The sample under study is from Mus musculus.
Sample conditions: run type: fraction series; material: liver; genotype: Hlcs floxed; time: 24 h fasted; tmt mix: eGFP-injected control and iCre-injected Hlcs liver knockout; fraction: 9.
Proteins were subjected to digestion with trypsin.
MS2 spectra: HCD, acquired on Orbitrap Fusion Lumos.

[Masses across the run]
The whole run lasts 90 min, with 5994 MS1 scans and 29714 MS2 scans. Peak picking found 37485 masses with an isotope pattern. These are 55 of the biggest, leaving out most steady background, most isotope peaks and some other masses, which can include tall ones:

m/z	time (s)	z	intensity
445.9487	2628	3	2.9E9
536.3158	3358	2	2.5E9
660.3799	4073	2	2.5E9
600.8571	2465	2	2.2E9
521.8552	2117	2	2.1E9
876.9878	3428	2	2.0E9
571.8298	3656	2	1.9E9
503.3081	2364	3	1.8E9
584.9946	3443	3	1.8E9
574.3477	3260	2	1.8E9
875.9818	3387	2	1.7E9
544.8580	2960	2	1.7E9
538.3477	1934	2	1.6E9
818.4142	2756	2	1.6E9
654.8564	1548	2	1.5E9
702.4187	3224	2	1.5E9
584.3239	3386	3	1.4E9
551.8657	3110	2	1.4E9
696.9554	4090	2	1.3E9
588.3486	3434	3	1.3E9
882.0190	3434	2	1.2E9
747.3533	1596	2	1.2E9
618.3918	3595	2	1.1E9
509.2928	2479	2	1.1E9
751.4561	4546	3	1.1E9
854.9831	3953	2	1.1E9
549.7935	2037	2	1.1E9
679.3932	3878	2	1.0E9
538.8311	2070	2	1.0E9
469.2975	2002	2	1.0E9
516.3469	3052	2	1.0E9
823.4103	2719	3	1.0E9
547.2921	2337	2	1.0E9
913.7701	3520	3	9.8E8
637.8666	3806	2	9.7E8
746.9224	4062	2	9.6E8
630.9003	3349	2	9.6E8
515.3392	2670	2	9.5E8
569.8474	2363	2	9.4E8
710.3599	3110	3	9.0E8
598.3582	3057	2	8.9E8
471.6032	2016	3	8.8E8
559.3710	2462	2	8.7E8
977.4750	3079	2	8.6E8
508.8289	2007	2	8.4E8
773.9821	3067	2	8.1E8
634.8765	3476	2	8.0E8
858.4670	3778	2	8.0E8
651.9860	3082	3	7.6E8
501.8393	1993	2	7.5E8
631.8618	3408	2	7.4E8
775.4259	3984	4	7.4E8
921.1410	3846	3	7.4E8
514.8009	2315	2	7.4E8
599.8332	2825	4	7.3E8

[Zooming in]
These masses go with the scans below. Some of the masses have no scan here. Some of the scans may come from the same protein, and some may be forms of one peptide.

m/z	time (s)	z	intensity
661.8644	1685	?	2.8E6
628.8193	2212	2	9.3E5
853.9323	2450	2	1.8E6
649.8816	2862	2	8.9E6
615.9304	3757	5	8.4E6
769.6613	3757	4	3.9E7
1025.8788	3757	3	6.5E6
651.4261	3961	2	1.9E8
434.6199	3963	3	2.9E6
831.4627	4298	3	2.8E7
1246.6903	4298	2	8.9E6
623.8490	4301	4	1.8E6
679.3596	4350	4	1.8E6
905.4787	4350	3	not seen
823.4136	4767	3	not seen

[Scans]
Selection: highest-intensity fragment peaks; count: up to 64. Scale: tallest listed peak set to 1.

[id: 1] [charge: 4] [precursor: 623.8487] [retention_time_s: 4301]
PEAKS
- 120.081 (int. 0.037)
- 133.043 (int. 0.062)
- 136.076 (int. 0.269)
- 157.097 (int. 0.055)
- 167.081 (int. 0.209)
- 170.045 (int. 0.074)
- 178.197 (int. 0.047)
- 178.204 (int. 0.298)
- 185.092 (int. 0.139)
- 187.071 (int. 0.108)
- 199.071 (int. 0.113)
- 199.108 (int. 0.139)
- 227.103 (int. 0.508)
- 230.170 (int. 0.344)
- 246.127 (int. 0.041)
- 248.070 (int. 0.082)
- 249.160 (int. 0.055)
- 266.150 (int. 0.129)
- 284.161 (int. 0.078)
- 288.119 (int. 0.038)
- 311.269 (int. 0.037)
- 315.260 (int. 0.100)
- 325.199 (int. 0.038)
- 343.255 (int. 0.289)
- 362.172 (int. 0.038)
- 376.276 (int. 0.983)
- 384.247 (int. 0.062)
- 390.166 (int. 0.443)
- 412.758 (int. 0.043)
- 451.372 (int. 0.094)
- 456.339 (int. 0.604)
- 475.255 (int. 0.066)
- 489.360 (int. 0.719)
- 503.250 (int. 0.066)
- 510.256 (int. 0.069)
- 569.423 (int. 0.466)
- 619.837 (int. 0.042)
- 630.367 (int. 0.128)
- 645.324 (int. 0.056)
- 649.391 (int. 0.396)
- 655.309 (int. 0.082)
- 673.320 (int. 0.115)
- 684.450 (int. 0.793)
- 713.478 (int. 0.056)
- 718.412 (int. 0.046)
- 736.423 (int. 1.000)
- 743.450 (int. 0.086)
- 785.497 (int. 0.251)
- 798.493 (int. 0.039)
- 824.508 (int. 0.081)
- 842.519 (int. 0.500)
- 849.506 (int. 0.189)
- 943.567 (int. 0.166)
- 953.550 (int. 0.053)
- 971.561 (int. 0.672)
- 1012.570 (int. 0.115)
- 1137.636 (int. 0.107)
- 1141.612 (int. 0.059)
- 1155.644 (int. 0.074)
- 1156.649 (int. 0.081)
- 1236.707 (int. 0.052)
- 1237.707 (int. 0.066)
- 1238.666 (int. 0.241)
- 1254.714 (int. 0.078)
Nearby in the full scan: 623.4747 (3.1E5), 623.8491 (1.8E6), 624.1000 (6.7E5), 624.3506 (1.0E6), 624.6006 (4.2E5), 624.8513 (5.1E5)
Plausible peptides:
1. (+229.16)-ILIDTGEPSVPEYISC(+57.02)LK(+229.16) (very strong)
Fragment matches: 736.423: y4; 376.276: y1; 684.450: b4; 489.360: y2; 971.561: b7; 456.339: b2; 227.103: internal EP; 842.519: b6; 569.423: b3; 390.166: internal PEY; 649.391: y3; 230.170: tag ion; 343.255: b1; 136.076: imm(Y); 785.497: b5; 1238.666: y8; 167.081: internal PS-H2O; 849.506: y5; 943.567: a7; 199.108: internal EP-CO; 185.092: internal PS; 266.150: internal PSV-H2O; 673.320: internal PSVPEY; 1012.570: y6; 187.071: internal GE; 1137.636: b9-H2O; 315.260: a1; 248.070: internal SC(+57.02); 824.508: b6-H2O; 1156.649: b9 isotope; 284.161: internal PSV; 1254.714: b10; 1155.644: b9; 510.256: internal PSVPE; 503.250: internal PEYI; 1237.707: b10-H2O isotope; 133.043: imm(C(cam)); 1141.612: y7; 157.097: internal PS-CO; 953.550: b7-H2O; 1236.707: b10-H2O; 718.412: y4-H2O; 619.837: y8++; 325.199: y3++; 288.119: internal TGE

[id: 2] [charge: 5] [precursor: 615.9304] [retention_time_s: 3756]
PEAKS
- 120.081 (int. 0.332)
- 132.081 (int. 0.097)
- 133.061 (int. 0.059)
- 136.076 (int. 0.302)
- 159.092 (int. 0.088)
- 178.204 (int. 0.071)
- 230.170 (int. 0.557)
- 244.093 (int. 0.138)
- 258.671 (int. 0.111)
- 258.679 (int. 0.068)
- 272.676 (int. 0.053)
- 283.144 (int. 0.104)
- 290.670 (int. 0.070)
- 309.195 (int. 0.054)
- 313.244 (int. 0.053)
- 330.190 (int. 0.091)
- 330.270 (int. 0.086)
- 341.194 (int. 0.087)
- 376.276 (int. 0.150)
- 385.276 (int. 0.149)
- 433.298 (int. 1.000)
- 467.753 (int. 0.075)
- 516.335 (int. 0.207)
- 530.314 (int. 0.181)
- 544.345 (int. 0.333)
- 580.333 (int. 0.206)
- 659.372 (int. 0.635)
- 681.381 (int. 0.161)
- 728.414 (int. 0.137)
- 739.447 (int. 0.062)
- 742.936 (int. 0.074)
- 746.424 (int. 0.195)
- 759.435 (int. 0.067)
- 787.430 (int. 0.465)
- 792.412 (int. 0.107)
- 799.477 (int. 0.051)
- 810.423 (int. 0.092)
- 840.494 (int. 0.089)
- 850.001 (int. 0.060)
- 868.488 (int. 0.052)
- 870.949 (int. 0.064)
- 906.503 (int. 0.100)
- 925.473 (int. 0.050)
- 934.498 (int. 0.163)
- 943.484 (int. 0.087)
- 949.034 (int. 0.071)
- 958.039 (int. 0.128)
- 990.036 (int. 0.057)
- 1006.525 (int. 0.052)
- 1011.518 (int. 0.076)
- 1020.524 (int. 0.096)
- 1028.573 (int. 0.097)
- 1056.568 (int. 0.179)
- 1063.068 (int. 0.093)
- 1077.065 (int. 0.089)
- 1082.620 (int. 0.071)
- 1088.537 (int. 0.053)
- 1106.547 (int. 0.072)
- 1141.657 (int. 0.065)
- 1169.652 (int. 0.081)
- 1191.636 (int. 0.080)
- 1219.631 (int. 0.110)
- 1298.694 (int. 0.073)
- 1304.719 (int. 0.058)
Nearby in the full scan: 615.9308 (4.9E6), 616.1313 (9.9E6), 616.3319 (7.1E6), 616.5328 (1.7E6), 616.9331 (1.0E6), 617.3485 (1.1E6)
Plausible peptides:
1. K(+229.16)WDQFYSETLGRPTTLIETM(+15.99)GK(+229.16) (very strong)
Fragment matches: 433.298: y2; 659.372: b3; 230.170: tag ion; 787.430: b4; 544.345: b2; 120.081: imm(F); 136.076: imm(Y); 516.335: y3-CH4SO; 580.333: y3; 746.424: y11++; 934.498: b5; 681.381: y4; 376.276: y1; 244.093: internal DQ; 958.039: y16-CH4SO++; 258.671: y3-CH4SO++; 792.412: y5-H2O; 906.503: a5; 1020.524: b15++; 810.423: y5; 330.190: b3++; 1077.065: b16++; 159.092: imm(W); 341.194: y4++; 330.270: a1; 1011.518: b15-H2O++; 467.753: b5++; 290.670: y3++; 759.435: a4; 870.949: b12++; 990.036: y16++; 309.195: y4-CH4SO++; 272.676: b2++

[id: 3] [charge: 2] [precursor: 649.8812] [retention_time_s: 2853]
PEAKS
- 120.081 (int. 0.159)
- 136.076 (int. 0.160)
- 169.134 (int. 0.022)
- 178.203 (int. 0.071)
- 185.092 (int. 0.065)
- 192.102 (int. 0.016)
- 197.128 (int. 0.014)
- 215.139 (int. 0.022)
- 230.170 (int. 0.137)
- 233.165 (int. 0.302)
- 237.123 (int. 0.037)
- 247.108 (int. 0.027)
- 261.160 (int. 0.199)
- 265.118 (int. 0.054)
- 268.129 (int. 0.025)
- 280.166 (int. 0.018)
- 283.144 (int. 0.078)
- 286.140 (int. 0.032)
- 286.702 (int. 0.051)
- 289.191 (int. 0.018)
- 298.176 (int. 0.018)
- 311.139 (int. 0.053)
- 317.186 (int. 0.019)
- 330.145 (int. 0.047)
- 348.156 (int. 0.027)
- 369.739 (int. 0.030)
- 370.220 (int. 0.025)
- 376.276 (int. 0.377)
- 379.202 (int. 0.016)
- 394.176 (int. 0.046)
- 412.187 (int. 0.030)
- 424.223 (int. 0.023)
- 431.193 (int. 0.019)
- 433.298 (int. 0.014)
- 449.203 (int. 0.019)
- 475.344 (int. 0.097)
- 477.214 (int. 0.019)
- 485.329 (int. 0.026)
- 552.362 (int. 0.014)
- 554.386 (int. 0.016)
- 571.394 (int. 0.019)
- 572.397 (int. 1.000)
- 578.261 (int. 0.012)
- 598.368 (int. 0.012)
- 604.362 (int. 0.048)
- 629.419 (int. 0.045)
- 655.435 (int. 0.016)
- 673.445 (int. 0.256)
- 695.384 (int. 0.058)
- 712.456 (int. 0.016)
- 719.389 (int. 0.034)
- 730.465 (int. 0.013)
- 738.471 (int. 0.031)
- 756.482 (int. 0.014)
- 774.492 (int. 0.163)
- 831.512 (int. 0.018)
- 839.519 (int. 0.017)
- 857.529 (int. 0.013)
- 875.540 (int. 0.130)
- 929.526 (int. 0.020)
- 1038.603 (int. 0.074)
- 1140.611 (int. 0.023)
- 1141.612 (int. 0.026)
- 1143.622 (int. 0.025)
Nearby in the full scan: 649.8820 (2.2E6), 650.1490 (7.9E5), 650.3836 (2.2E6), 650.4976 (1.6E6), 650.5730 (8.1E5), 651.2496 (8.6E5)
Plausible peptides:
1. IFYTTTPVK(+229.16) (very strong)
Fragment matches: 572.397: y3; 376.276: y1; 233.165: a2; 673.445: y4; 261.160: b2; 774.492: y5; 136.076: imm(Y); 120.081: imm(F); 230.170: tag ion; 875.540: y6; 475.344: y2; 283.144: internal FY-CO; 1038.603: y7; 265.118: internal YT; 311.139: internal FY; 394.176: internal FYT-H2O; 237.123: internal YT-CO; 412.187: internal FYT; 247.108: internal YT-H2O; 424.223: b3; 169.134: internal PV-CO; 280.166: internal TPV-H2O; 298.176: internal TPV; 655.435: y4-H2O; 554.386: y3-H2O; 756.482: y5-H2O; 197.128: internal PV; 857.529: y6-H2O

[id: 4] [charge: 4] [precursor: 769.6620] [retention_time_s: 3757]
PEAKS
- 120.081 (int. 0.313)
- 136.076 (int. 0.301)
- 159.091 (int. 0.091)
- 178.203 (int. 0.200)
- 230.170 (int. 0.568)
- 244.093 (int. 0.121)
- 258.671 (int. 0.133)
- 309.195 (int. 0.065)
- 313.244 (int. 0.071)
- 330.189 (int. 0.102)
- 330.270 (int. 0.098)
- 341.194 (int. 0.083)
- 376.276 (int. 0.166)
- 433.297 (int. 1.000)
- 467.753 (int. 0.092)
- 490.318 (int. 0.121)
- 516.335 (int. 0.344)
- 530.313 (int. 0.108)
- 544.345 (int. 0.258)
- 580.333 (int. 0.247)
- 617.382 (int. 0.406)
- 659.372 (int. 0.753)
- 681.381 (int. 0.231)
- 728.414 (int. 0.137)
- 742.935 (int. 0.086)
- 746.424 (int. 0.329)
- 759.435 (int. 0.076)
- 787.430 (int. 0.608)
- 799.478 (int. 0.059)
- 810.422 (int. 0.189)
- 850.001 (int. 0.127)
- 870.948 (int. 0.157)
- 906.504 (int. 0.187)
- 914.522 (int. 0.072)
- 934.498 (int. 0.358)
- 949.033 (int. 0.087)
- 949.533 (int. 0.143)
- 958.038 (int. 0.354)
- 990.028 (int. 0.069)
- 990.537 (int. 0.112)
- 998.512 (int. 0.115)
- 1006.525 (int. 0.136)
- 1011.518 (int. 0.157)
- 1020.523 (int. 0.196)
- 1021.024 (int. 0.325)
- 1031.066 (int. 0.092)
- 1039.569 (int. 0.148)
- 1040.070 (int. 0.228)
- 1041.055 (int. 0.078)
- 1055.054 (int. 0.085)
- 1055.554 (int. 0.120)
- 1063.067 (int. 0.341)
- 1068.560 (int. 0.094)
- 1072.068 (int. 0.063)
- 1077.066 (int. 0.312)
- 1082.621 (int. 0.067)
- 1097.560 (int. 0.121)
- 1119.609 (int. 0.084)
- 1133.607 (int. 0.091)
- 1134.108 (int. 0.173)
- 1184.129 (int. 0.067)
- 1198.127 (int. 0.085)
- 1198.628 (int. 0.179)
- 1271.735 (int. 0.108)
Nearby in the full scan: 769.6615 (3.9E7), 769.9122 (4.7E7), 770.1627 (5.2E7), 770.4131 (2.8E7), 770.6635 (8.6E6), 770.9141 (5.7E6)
The same neutral mass as scan 2, in a different charge state and at about the same time. Shared peaks include scan 2's b16++, y1, y2, y3, y4, y4++, y5 and y11++.
Plausible peptides:
1. K(+229.16)WDQFYSETLGRPTTLIETM(+15.99)GK(+229.16) (very strong)
Fragment matches: 433.297: y2; 659.372: b3; 787.430: b4; 230.170: tag ion; 617.382: y4-CH4SO; 934.498: b5; 516.335: y3-CH4SO; 746.424: y11++; 1021.024: b15++ isotope; 120.081: imm(F); 1077.066: b16++; 136.076: imm(Y); 544.345: b2; 580.333: y3; 681.381: y4; 1020.523: b15++; 810.422: y5; 906.504: a5; 1198.628: b18++ isotope; 1134.108: b17++ isotope; 376.276: y1; 870.948: b12++; 1011.518: b15-H2O++; 1097.560: b6; 244.093: internal DQ; 1271.735: y10-CH4SO; 330.189: b3++; 330.270: a1; 1068.560: b16-NH3++; 467.753: b5++; 159.091: imm(W); 1133.607: b17++; 1198.127: b18++; 341.194: y4++; 759.435: a4; 309.195: y4-CH4SO++

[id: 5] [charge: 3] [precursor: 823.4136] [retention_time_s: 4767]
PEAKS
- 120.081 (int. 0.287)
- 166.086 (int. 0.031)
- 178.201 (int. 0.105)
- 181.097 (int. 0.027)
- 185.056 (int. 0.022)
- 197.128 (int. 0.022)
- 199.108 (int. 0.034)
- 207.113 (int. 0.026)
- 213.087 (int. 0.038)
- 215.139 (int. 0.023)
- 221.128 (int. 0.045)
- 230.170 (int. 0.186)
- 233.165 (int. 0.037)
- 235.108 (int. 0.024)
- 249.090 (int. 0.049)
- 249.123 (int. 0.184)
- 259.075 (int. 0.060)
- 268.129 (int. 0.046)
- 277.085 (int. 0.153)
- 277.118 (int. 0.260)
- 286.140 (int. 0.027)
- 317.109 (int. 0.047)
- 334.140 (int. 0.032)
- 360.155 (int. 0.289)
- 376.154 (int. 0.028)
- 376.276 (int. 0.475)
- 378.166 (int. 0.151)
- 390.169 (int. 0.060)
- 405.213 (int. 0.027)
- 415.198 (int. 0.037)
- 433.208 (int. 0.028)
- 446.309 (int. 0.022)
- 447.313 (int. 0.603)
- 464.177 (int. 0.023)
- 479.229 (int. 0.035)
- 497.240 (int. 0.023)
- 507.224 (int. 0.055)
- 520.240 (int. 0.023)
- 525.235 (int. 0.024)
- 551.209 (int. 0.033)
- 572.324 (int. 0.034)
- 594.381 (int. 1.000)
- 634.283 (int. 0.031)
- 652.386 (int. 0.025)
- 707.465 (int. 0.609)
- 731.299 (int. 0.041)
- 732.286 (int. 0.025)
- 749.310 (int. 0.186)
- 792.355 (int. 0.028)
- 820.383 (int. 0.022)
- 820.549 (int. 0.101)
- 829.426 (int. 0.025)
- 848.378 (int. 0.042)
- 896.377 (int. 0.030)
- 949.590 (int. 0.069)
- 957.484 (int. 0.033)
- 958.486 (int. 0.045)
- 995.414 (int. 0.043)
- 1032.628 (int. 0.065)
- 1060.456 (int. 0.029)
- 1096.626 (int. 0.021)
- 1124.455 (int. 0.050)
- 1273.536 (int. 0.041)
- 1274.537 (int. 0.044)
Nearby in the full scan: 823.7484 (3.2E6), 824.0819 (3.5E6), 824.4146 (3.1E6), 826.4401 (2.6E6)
Plausible peptides:
1. FETFPTSFSNDVM(+15.99)EIIFAK(+229.16) (very strong)
Fragment matches: 594.381: y3; 707.465: y4; 447.313: y2; 376.276: y1; 360.155: b3-H2O; 120.081: imm(F); 277.118: b2; 230.170: tag ion; 249.123: a2; 277.085: internal M(+15.99)E; 378.166: b3; 820.549: y5; 949.590: y6; 1032.628: y7-CH4SO; 390.169: internal M(+15.99)EI; 259.075: internal M(+15.99)E-H2O; 507.224: b4-H2O; 249.090: internal M(+15.99)E-CO; 317.109: internal SND; 268.129: internal PTS-H2O; 1274.537: b11 isotope; 1273.536: b11; 199.108: internal PT; 634.283: internal PTSFSN; 376.154: internal VM(+15.99)E; 433.208: internal FPTS; 792.355: b7-H2O; 286.140: internal PTS; 181.097: internal PT-H2O; 207.113: internal SF-CO; 235.108: internal SF; 525.235: b4; 464.177: internal FSND; 520.240: internal PTSFS; 497.240: a4; 1096.626: y7

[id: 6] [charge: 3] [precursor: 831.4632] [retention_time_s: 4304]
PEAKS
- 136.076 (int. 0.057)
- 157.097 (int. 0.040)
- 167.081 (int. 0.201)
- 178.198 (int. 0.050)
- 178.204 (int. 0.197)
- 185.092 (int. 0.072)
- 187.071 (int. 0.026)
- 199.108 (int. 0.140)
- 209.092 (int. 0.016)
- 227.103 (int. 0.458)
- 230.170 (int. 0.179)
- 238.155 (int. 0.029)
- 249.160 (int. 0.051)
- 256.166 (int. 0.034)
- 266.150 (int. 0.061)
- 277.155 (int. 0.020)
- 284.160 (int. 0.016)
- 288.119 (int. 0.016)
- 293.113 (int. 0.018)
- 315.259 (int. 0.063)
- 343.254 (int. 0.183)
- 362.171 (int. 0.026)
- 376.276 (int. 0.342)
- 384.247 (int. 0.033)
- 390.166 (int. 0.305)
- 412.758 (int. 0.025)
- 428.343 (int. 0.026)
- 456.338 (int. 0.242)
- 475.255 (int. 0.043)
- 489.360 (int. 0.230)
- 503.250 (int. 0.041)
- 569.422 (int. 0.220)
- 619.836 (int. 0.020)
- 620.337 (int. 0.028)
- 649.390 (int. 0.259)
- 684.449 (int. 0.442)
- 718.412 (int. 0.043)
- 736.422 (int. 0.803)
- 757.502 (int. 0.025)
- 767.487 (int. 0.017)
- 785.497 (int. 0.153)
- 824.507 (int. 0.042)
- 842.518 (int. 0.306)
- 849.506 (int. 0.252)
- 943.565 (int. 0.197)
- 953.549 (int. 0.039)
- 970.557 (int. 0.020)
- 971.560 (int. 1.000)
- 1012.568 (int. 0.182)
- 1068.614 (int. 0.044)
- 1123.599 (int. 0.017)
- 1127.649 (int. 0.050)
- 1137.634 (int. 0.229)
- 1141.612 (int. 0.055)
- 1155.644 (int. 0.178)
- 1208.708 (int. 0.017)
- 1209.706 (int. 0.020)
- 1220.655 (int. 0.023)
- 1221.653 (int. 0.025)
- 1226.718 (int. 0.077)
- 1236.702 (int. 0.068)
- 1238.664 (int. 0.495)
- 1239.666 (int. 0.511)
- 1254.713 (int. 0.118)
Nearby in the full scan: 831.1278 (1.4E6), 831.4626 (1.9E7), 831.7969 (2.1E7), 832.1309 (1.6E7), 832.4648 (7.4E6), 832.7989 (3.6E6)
The same neutral mass as scan 1, in a different charge state and at about the same time. Recurring here: that scan's y2, y3, y4, y5, y6, y7, y8 and y8++.
Plausible peptides:
1. (+229.16)-ILIDTGEPSVPEYISC(+57.02)LK(+229.16) (very strong)
Fragment matches: 971.560: b7; 736.422: y4; 1239.666: y8 isotope; 1238.664: y8; 227.103: internal EP; 684.449: b4; 376.276: y1; 842.518: b6; 390.166: internal PEY; 649.390: y3; 849.506: y5; 456.338: b2; 489.360: y2; 1137.634: b9-H2O; 569.422: b3; 167.081: internal PS-H2O; 943.565: a7; 343.254: b1; 1012.568: y6; 230.170: tag ion; 1155.644: b9; 785.497: b5; 199.108: internal EP-CO; 1254.713: b10; 1226.718: a10; 185.092: internal PS; 1236.702: b10-H2O; 315.259: a1; 266.150: internal PSV-H2O; 136.076: imm(Y); 1141.612: y7; 249.160: internal YI-CO; 1127.649: a9; 1068.614: b8; 718.412: y4-H2O; 824.507: b6-H2O; 503.250: internal PEYI; 157.097: internal PS-CO; 953.549: b7-H2O; 620.337: y8++ isotope; 428.343: a2; 187.071: internal GE; 1221.653: y8-H2O isotope; 757.502: a5; 1220.655: y8-H2O; 619.836: y8++; 277.155: internal YI; 293.113: internal EY; 1123.599: y7-H2O; 767.487: b5-H2O; 284.160: internal PSV; 209.092: internal EP-H2O; 288.119: internal TGE

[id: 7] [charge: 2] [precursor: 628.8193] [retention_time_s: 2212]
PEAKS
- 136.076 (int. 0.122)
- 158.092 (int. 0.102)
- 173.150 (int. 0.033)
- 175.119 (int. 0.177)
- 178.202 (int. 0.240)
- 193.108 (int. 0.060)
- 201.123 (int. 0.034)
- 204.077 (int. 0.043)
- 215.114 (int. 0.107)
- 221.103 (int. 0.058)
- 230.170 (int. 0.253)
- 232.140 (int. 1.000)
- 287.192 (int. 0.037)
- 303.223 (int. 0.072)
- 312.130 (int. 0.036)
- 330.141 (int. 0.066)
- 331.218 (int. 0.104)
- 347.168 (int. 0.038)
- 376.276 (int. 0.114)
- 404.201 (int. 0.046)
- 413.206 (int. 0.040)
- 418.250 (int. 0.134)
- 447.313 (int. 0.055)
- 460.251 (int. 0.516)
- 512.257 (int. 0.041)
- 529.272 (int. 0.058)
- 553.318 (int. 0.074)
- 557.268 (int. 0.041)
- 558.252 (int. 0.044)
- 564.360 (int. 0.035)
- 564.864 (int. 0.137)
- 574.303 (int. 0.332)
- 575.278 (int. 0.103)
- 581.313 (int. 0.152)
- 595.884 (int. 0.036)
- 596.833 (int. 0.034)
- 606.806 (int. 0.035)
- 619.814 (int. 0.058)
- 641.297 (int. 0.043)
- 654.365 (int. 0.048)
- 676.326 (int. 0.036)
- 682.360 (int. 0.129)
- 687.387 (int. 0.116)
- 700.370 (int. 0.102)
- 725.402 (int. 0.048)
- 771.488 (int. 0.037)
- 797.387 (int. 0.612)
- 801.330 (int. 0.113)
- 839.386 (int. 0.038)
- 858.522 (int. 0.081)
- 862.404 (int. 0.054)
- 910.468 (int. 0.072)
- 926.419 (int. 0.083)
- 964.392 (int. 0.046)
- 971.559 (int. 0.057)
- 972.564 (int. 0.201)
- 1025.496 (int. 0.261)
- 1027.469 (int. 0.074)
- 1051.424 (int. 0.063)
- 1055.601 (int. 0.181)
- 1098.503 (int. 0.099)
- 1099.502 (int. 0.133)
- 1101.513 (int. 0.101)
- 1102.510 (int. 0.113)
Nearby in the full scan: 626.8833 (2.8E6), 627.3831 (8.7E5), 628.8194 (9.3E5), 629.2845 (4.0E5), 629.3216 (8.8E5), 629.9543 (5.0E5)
Plausible peptides:
1. (+229.16)-TSYTN(+0.98)LDGR (very strong)
Fragment matches: 232.140: y2; 797.387: b5; 460.251: y4; 1025.496: b7; 230.170: tag ion; 175.119: y1; 581.313: b3; 418.250: b2; 682.360: b4; 136.076: imm(Y); 215.114: y2-NH3; 331.218: b1; 575.278: y5; 158.092: y1-NH3; 926.419: y8; 553.318: a3; 303.223: a1; 910.468: b6; 330.141: y3-NH3; 619.814: parent-H2O++; 654.365: a4; 558.252: y5-NH3; 557.268: y5-H2O; 347.168: y3; 839.386: y7; 676.326: y6

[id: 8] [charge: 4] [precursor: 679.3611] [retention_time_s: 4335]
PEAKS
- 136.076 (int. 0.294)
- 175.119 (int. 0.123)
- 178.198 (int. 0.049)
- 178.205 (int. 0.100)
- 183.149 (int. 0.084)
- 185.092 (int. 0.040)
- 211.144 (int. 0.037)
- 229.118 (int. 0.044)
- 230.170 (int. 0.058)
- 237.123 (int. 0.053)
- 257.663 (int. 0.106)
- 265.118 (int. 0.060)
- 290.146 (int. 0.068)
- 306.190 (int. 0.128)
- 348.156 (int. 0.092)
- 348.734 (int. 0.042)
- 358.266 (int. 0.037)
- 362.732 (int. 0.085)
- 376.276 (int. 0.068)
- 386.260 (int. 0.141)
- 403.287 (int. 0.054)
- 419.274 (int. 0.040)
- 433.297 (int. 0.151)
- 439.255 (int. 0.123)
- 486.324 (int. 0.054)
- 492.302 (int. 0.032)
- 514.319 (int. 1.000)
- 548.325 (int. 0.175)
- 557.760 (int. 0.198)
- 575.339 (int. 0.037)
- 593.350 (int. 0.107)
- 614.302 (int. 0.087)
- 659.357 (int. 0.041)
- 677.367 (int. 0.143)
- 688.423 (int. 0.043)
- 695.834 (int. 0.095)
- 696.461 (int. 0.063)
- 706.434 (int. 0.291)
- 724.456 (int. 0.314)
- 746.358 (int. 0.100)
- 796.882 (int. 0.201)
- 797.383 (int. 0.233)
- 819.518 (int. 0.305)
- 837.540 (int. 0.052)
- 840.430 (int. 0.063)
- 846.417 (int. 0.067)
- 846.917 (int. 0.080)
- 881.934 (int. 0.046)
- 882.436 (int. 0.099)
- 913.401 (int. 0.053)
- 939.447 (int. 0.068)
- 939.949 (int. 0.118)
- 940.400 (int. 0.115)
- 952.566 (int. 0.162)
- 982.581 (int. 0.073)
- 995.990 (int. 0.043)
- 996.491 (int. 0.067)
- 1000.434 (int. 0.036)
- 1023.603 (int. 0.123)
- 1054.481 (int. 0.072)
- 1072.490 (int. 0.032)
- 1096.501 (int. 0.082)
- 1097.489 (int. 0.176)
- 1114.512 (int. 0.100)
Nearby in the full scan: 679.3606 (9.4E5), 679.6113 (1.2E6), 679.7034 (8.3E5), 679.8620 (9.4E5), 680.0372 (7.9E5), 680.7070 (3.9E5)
Plausible peptides:
1. (+229.16)-GVQPLLDAVTTYLPSPEEREDR (very strong)
Fragment matches: 514.319: b3; 724.456: b5; 136.076: imm(Y); 797.383: y13++ isotope; 796.882: y13++; 557.760: y9++; 1097.489: y9-NH3; 952.566: b7; 386.260: b2; 175.119: y1; 1023.603: b8; 439.255: internal PLLD; 939.949: y16++ isotope; 746.358: y12++; 1114.512: y9; 695.834: y11++; 614.302: y10++; 183.149: internal PL-CO; 1096.501: y9-H2O; 846.917: y14++ isotope; 290.146: y2; 939.447: y16++; 996.491: y17++ isotope; 846.417: y14++; 696.461: a5; 265.118: internal TY; 230.170: tag ion; 486.324: a3; 237.123: internal TY-CO; 913.401: y7-NH3; 837.540: b6; 881.934: y15++; 229.118: internal LD; 995.990: y17++; 185.092: internal PS; 211.144: internal PL; 358.266: a2; 1000.434: y8-NH3

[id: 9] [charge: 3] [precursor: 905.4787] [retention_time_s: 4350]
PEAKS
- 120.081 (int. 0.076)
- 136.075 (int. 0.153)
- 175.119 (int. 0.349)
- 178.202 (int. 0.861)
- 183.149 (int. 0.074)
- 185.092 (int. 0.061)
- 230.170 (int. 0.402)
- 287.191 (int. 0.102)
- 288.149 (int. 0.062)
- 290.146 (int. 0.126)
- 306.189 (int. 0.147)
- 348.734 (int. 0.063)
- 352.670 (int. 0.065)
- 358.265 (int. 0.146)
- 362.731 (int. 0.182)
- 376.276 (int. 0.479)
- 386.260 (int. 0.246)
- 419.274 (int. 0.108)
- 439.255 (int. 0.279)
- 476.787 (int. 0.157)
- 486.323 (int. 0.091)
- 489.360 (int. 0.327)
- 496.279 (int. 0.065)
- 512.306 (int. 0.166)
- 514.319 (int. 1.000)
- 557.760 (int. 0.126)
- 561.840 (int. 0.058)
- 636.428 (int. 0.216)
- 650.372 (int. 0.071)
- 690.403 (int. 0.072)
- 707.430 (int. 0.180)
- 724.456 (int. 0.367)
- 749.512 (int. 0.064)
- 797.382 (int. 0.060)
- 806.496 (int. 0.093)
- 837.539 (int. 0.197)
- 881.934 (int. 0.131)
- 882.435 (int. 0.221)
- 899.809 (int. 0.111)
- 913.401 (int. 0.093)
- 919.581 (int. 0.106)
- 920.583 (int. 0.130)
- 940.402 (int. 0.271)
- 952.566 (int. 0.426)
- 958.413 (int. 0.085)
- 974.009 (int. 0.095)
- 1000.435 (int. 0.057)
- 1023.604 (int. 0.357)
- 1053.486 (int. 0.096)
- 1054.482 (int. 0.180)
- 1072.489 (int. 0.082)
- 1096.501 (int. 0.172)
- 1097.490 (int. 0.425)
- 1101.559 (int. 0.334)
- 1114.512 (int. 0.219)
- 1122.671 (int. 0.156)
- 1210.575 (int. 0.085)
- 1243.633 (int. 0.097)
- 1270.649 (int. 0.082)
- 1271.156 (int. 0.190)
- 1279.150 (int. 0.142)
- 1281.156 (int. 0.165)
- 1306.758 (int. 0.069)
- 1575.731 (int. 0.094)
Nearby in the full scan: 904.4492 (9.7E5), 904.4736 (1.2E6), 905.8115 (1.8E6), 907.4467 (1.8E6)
Same neutral mass as scan 8, at another charge and at about the same time. Recurring here: scan 8's b6, b7, b8, y1, y2, y9, y9++ and y15++.
Plausible peptides:
1. (+229.16)-GVQPLLDAVTTYLPSPEEREDR (very strong)
Fragment matches: 514.319: b3; 952.566: b7; 1097.490: y9-NH3; 230.170: tag ion; 724.456: b5; 1023.604: b8; 175.119: y1; 439.255: internal PLLD; 386.260: b2; 882.435: y15++ isotope; 1114.512: y9; 837.539: b6; 1271.156: b21++ isotope; 707.430: b5-NH3; 1096.501: y9-H2O; 1122.671: b9; 136.075: imm(Y); 358.265: a2; 881.934: y15++; 557.760: y9++; 290.146: y2; 899.809: parent-NH3+++; 287.191: b1; 1575.731: y13-NH3; 913.401: y7-NH3; 486.323: a3; 1210.575: y10-NH3; 1270.649: b21++; 1306.758: b11-H2O; 352.670: y5++; 288.149: y4++; 185.092: internal PS; 1000.435: y8-NH3

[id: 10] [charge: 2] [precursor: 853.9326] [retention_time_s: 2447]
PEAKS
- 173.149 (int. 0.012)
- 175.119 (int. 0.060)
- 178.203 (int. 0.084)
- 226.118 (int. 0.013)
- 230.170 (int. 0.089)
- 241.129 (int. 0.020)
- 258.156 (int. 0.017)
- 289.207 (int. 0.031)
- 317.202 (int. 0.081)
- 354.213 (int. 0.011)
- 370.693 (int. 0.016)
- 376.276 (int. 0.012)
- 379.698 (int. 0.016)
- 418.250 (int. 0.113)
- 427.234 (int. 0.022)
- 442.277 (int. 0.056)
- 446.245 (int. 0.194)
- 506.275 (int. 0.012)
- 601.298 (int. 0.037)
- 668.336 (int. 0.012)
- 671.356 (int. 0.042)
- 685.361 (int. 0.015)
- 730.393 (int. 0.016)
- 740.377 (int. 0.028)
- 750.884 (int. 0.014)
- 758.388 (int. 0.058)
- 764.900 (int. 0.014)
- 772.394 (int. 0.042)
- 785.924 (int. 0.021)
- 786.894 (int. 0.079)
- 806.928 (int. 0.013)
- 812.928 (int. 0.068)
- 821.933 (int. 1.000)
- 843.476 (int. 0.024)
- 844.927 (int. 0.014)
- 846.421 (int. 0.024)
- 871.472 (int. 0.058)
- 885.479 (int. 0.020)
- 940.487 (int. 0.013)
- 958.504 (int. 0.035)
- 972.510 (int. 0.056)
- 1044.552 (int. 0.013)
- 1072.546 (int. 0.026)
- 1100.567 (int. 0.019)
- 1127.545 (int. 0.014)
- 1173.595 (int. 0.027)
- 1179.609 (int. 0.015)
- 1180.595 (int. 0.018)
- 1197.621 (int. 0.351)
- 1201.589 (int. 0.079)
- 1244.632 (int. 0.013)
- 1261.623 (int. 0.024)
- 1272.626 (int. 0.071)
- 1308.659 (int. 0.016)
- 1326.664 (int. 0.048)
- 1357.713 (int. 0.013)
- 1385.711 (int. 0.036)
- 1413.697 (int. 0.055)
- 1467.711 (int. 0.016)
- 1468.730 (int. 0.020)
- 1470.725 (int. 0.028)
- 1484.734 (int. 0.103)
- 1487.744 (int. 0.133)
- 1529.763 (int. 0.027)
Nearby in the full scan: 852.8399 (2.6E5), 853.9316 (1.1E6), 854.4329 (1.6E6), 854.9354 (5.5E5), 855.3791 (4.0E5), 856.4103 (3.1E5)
Plausible peptides:
1. (+229.16)-SEPQSLSNEALM(+15.99)R (very strong)
Fragment matches: 821.933: parent-CH4SO++; 1197.621: y11-CH4SO; 446.245: b2; 418.250: a2; 230.170: tag ion; 317.202: b1; 1201.589: b9; 1272.626: b10; 175.119: y1; 871.472: b6; 758.388: b5; 972.510: y9-CH4SO; 442.277: y4-CH4SO; 1326.664: y12-CH4SO; 671.356: b4; 772.394: y7-CH4SO; 1385.711: b11; 958.504: b7; 289.207: a1; 740.377: b5-H2O; 1173.595: a9; 1072.546: b8; 843.476: a6; 1261.623: y11; 885.479: y8-CH4SO; 1100.567: y10-CH4SO; 258.156: y2-CH4SO; 730.393: a5; 685.361: y6-CH4SO; 844.927: parent-H2O++; 1357.713: a11; 940.487: b7-H2O; 1244.632: a10; 1044.552: a8; 506.275: y4

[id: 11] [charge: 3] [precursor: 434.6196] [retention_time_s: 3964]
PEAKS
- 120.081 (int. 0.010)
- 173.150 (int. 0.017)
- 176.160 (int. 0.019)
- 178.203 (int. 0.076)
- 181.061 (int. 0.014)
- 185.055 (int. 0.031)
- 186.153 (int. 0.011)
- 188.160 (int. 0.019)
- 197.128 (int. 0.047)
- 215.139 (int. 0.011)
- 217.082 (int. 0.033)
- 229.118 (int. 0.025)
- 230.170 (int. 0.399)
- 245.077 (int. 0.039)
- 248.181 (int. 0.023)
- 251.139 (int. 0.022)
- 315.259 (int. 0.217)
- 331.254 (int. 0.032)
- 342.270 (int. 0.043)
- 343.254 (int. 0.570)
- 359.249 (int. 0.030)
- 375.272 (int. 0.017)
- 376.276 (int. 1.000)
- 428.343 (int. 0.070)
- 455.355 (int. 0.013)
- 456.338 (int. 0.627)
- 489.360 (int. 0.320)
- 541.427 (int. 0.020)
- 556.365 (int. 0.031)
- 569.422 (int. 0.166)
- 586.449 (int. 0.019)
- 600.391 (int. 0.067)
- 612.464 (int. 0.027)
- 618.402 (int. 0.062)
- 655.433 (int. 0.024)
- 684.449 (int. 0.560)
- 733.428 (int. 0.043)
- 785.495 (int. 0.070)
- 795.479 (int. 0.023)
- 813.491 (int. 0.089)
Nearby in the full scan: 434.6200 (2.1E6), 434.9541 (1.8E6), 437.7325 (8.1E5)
Plausible peptides:
1. (+229.16)-IILDELK(+229.16) (very strong)
Fragment matches: 376.276: y1; 456.338: b2; 343.254: b1; 684.449: b4; 230.170: tag ion; 489.360: y2; 315.259: a1; 569.422: b3; 813.491: b5; 428.343: a2; 785.495: a5; 600.391: y3-H2O; 618.402: y3; 733.428: y4; 245.077: internal DE; 217.082: internal DE-CO; 359.249: y1-NH3; 229.118: internal LD; 795.479: b5-H2O; 541.427: a3

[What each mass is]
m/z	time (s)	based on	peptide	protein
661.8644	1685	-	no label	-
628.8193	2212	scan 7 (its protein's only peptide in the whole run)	(+229.16)-TSYTN(+0.98)LDGR	Urah (rests on one peptide)
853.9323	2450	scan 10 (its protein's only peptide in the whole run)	(+229.16)-SEPQSLSNEALM(+15.99)R	Diablo (rests on one peptide)
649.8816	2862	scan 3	IFYTTTPVK(+229.16)	Lactb2
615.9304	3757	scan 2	K(+229.16)WDQFYSETLGRPTTLIETM(+15.99)GK(+229.16)	Ugt2b36
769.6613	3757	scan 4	K(+229.16)WDQFYSETLGRPTTLIETM(+15.99)GK(+229.16)	Ugt2b36
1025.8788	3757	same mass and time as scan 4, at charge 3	K(+229.16)WDQFYSETLGRPTTLIETM(+15.99)GK(+229.16)	Ugt2b36
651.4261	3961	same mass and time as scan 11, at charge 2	(+229.16)-IILDELK(+229.16)	Ugt2b36
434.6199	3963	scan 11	(+229.16)-IILDELK(+229.16)	Ugt2b36
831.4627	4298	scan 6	(+229.16)-ILIDTGEPSVPEYISC(+57.02)LK(+229.16)	Lactb2
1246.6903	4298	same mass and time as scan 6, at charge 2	(+229.16)-ILIDTGEPSVPEYISC(+57.02)LK(+229.16)	Lactb2
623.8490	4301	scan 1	(+229.16)-ILIDTGEPSVPEYISC(+57.02)LK(+229.16)	Lactb2
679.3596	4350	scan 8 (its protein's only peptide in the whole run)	(+229.16)-GVQPLLDAVTTYLPSPEEREDR	Gfm2 (rests on one peptide)
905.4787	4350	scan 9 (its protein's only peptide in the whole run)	(+229.16)-GVQPLLDAVTTYLPSPEEREDR	Gfm2 (rests on one peptide)
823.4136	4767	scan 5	FETFPTSFSNDVM(+15.99)EIIFAK(+229.16)	Ugt2b36

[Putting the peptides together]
- Scans 1, 3 and 6: 2 peptides of Endoribonuclease LACTB2 (Lactb2, Q99KR3). These scans cover residues 43-60 and 274-282 of its 288 residues.
- Scans 2, 4, 5 and 11: 3 peptides of UDP-glucuronosyltransferase (Ugt2b36, Q3UEP4). These scans cover residues 41-47, 74-92 and 232-253 of its 530 residues.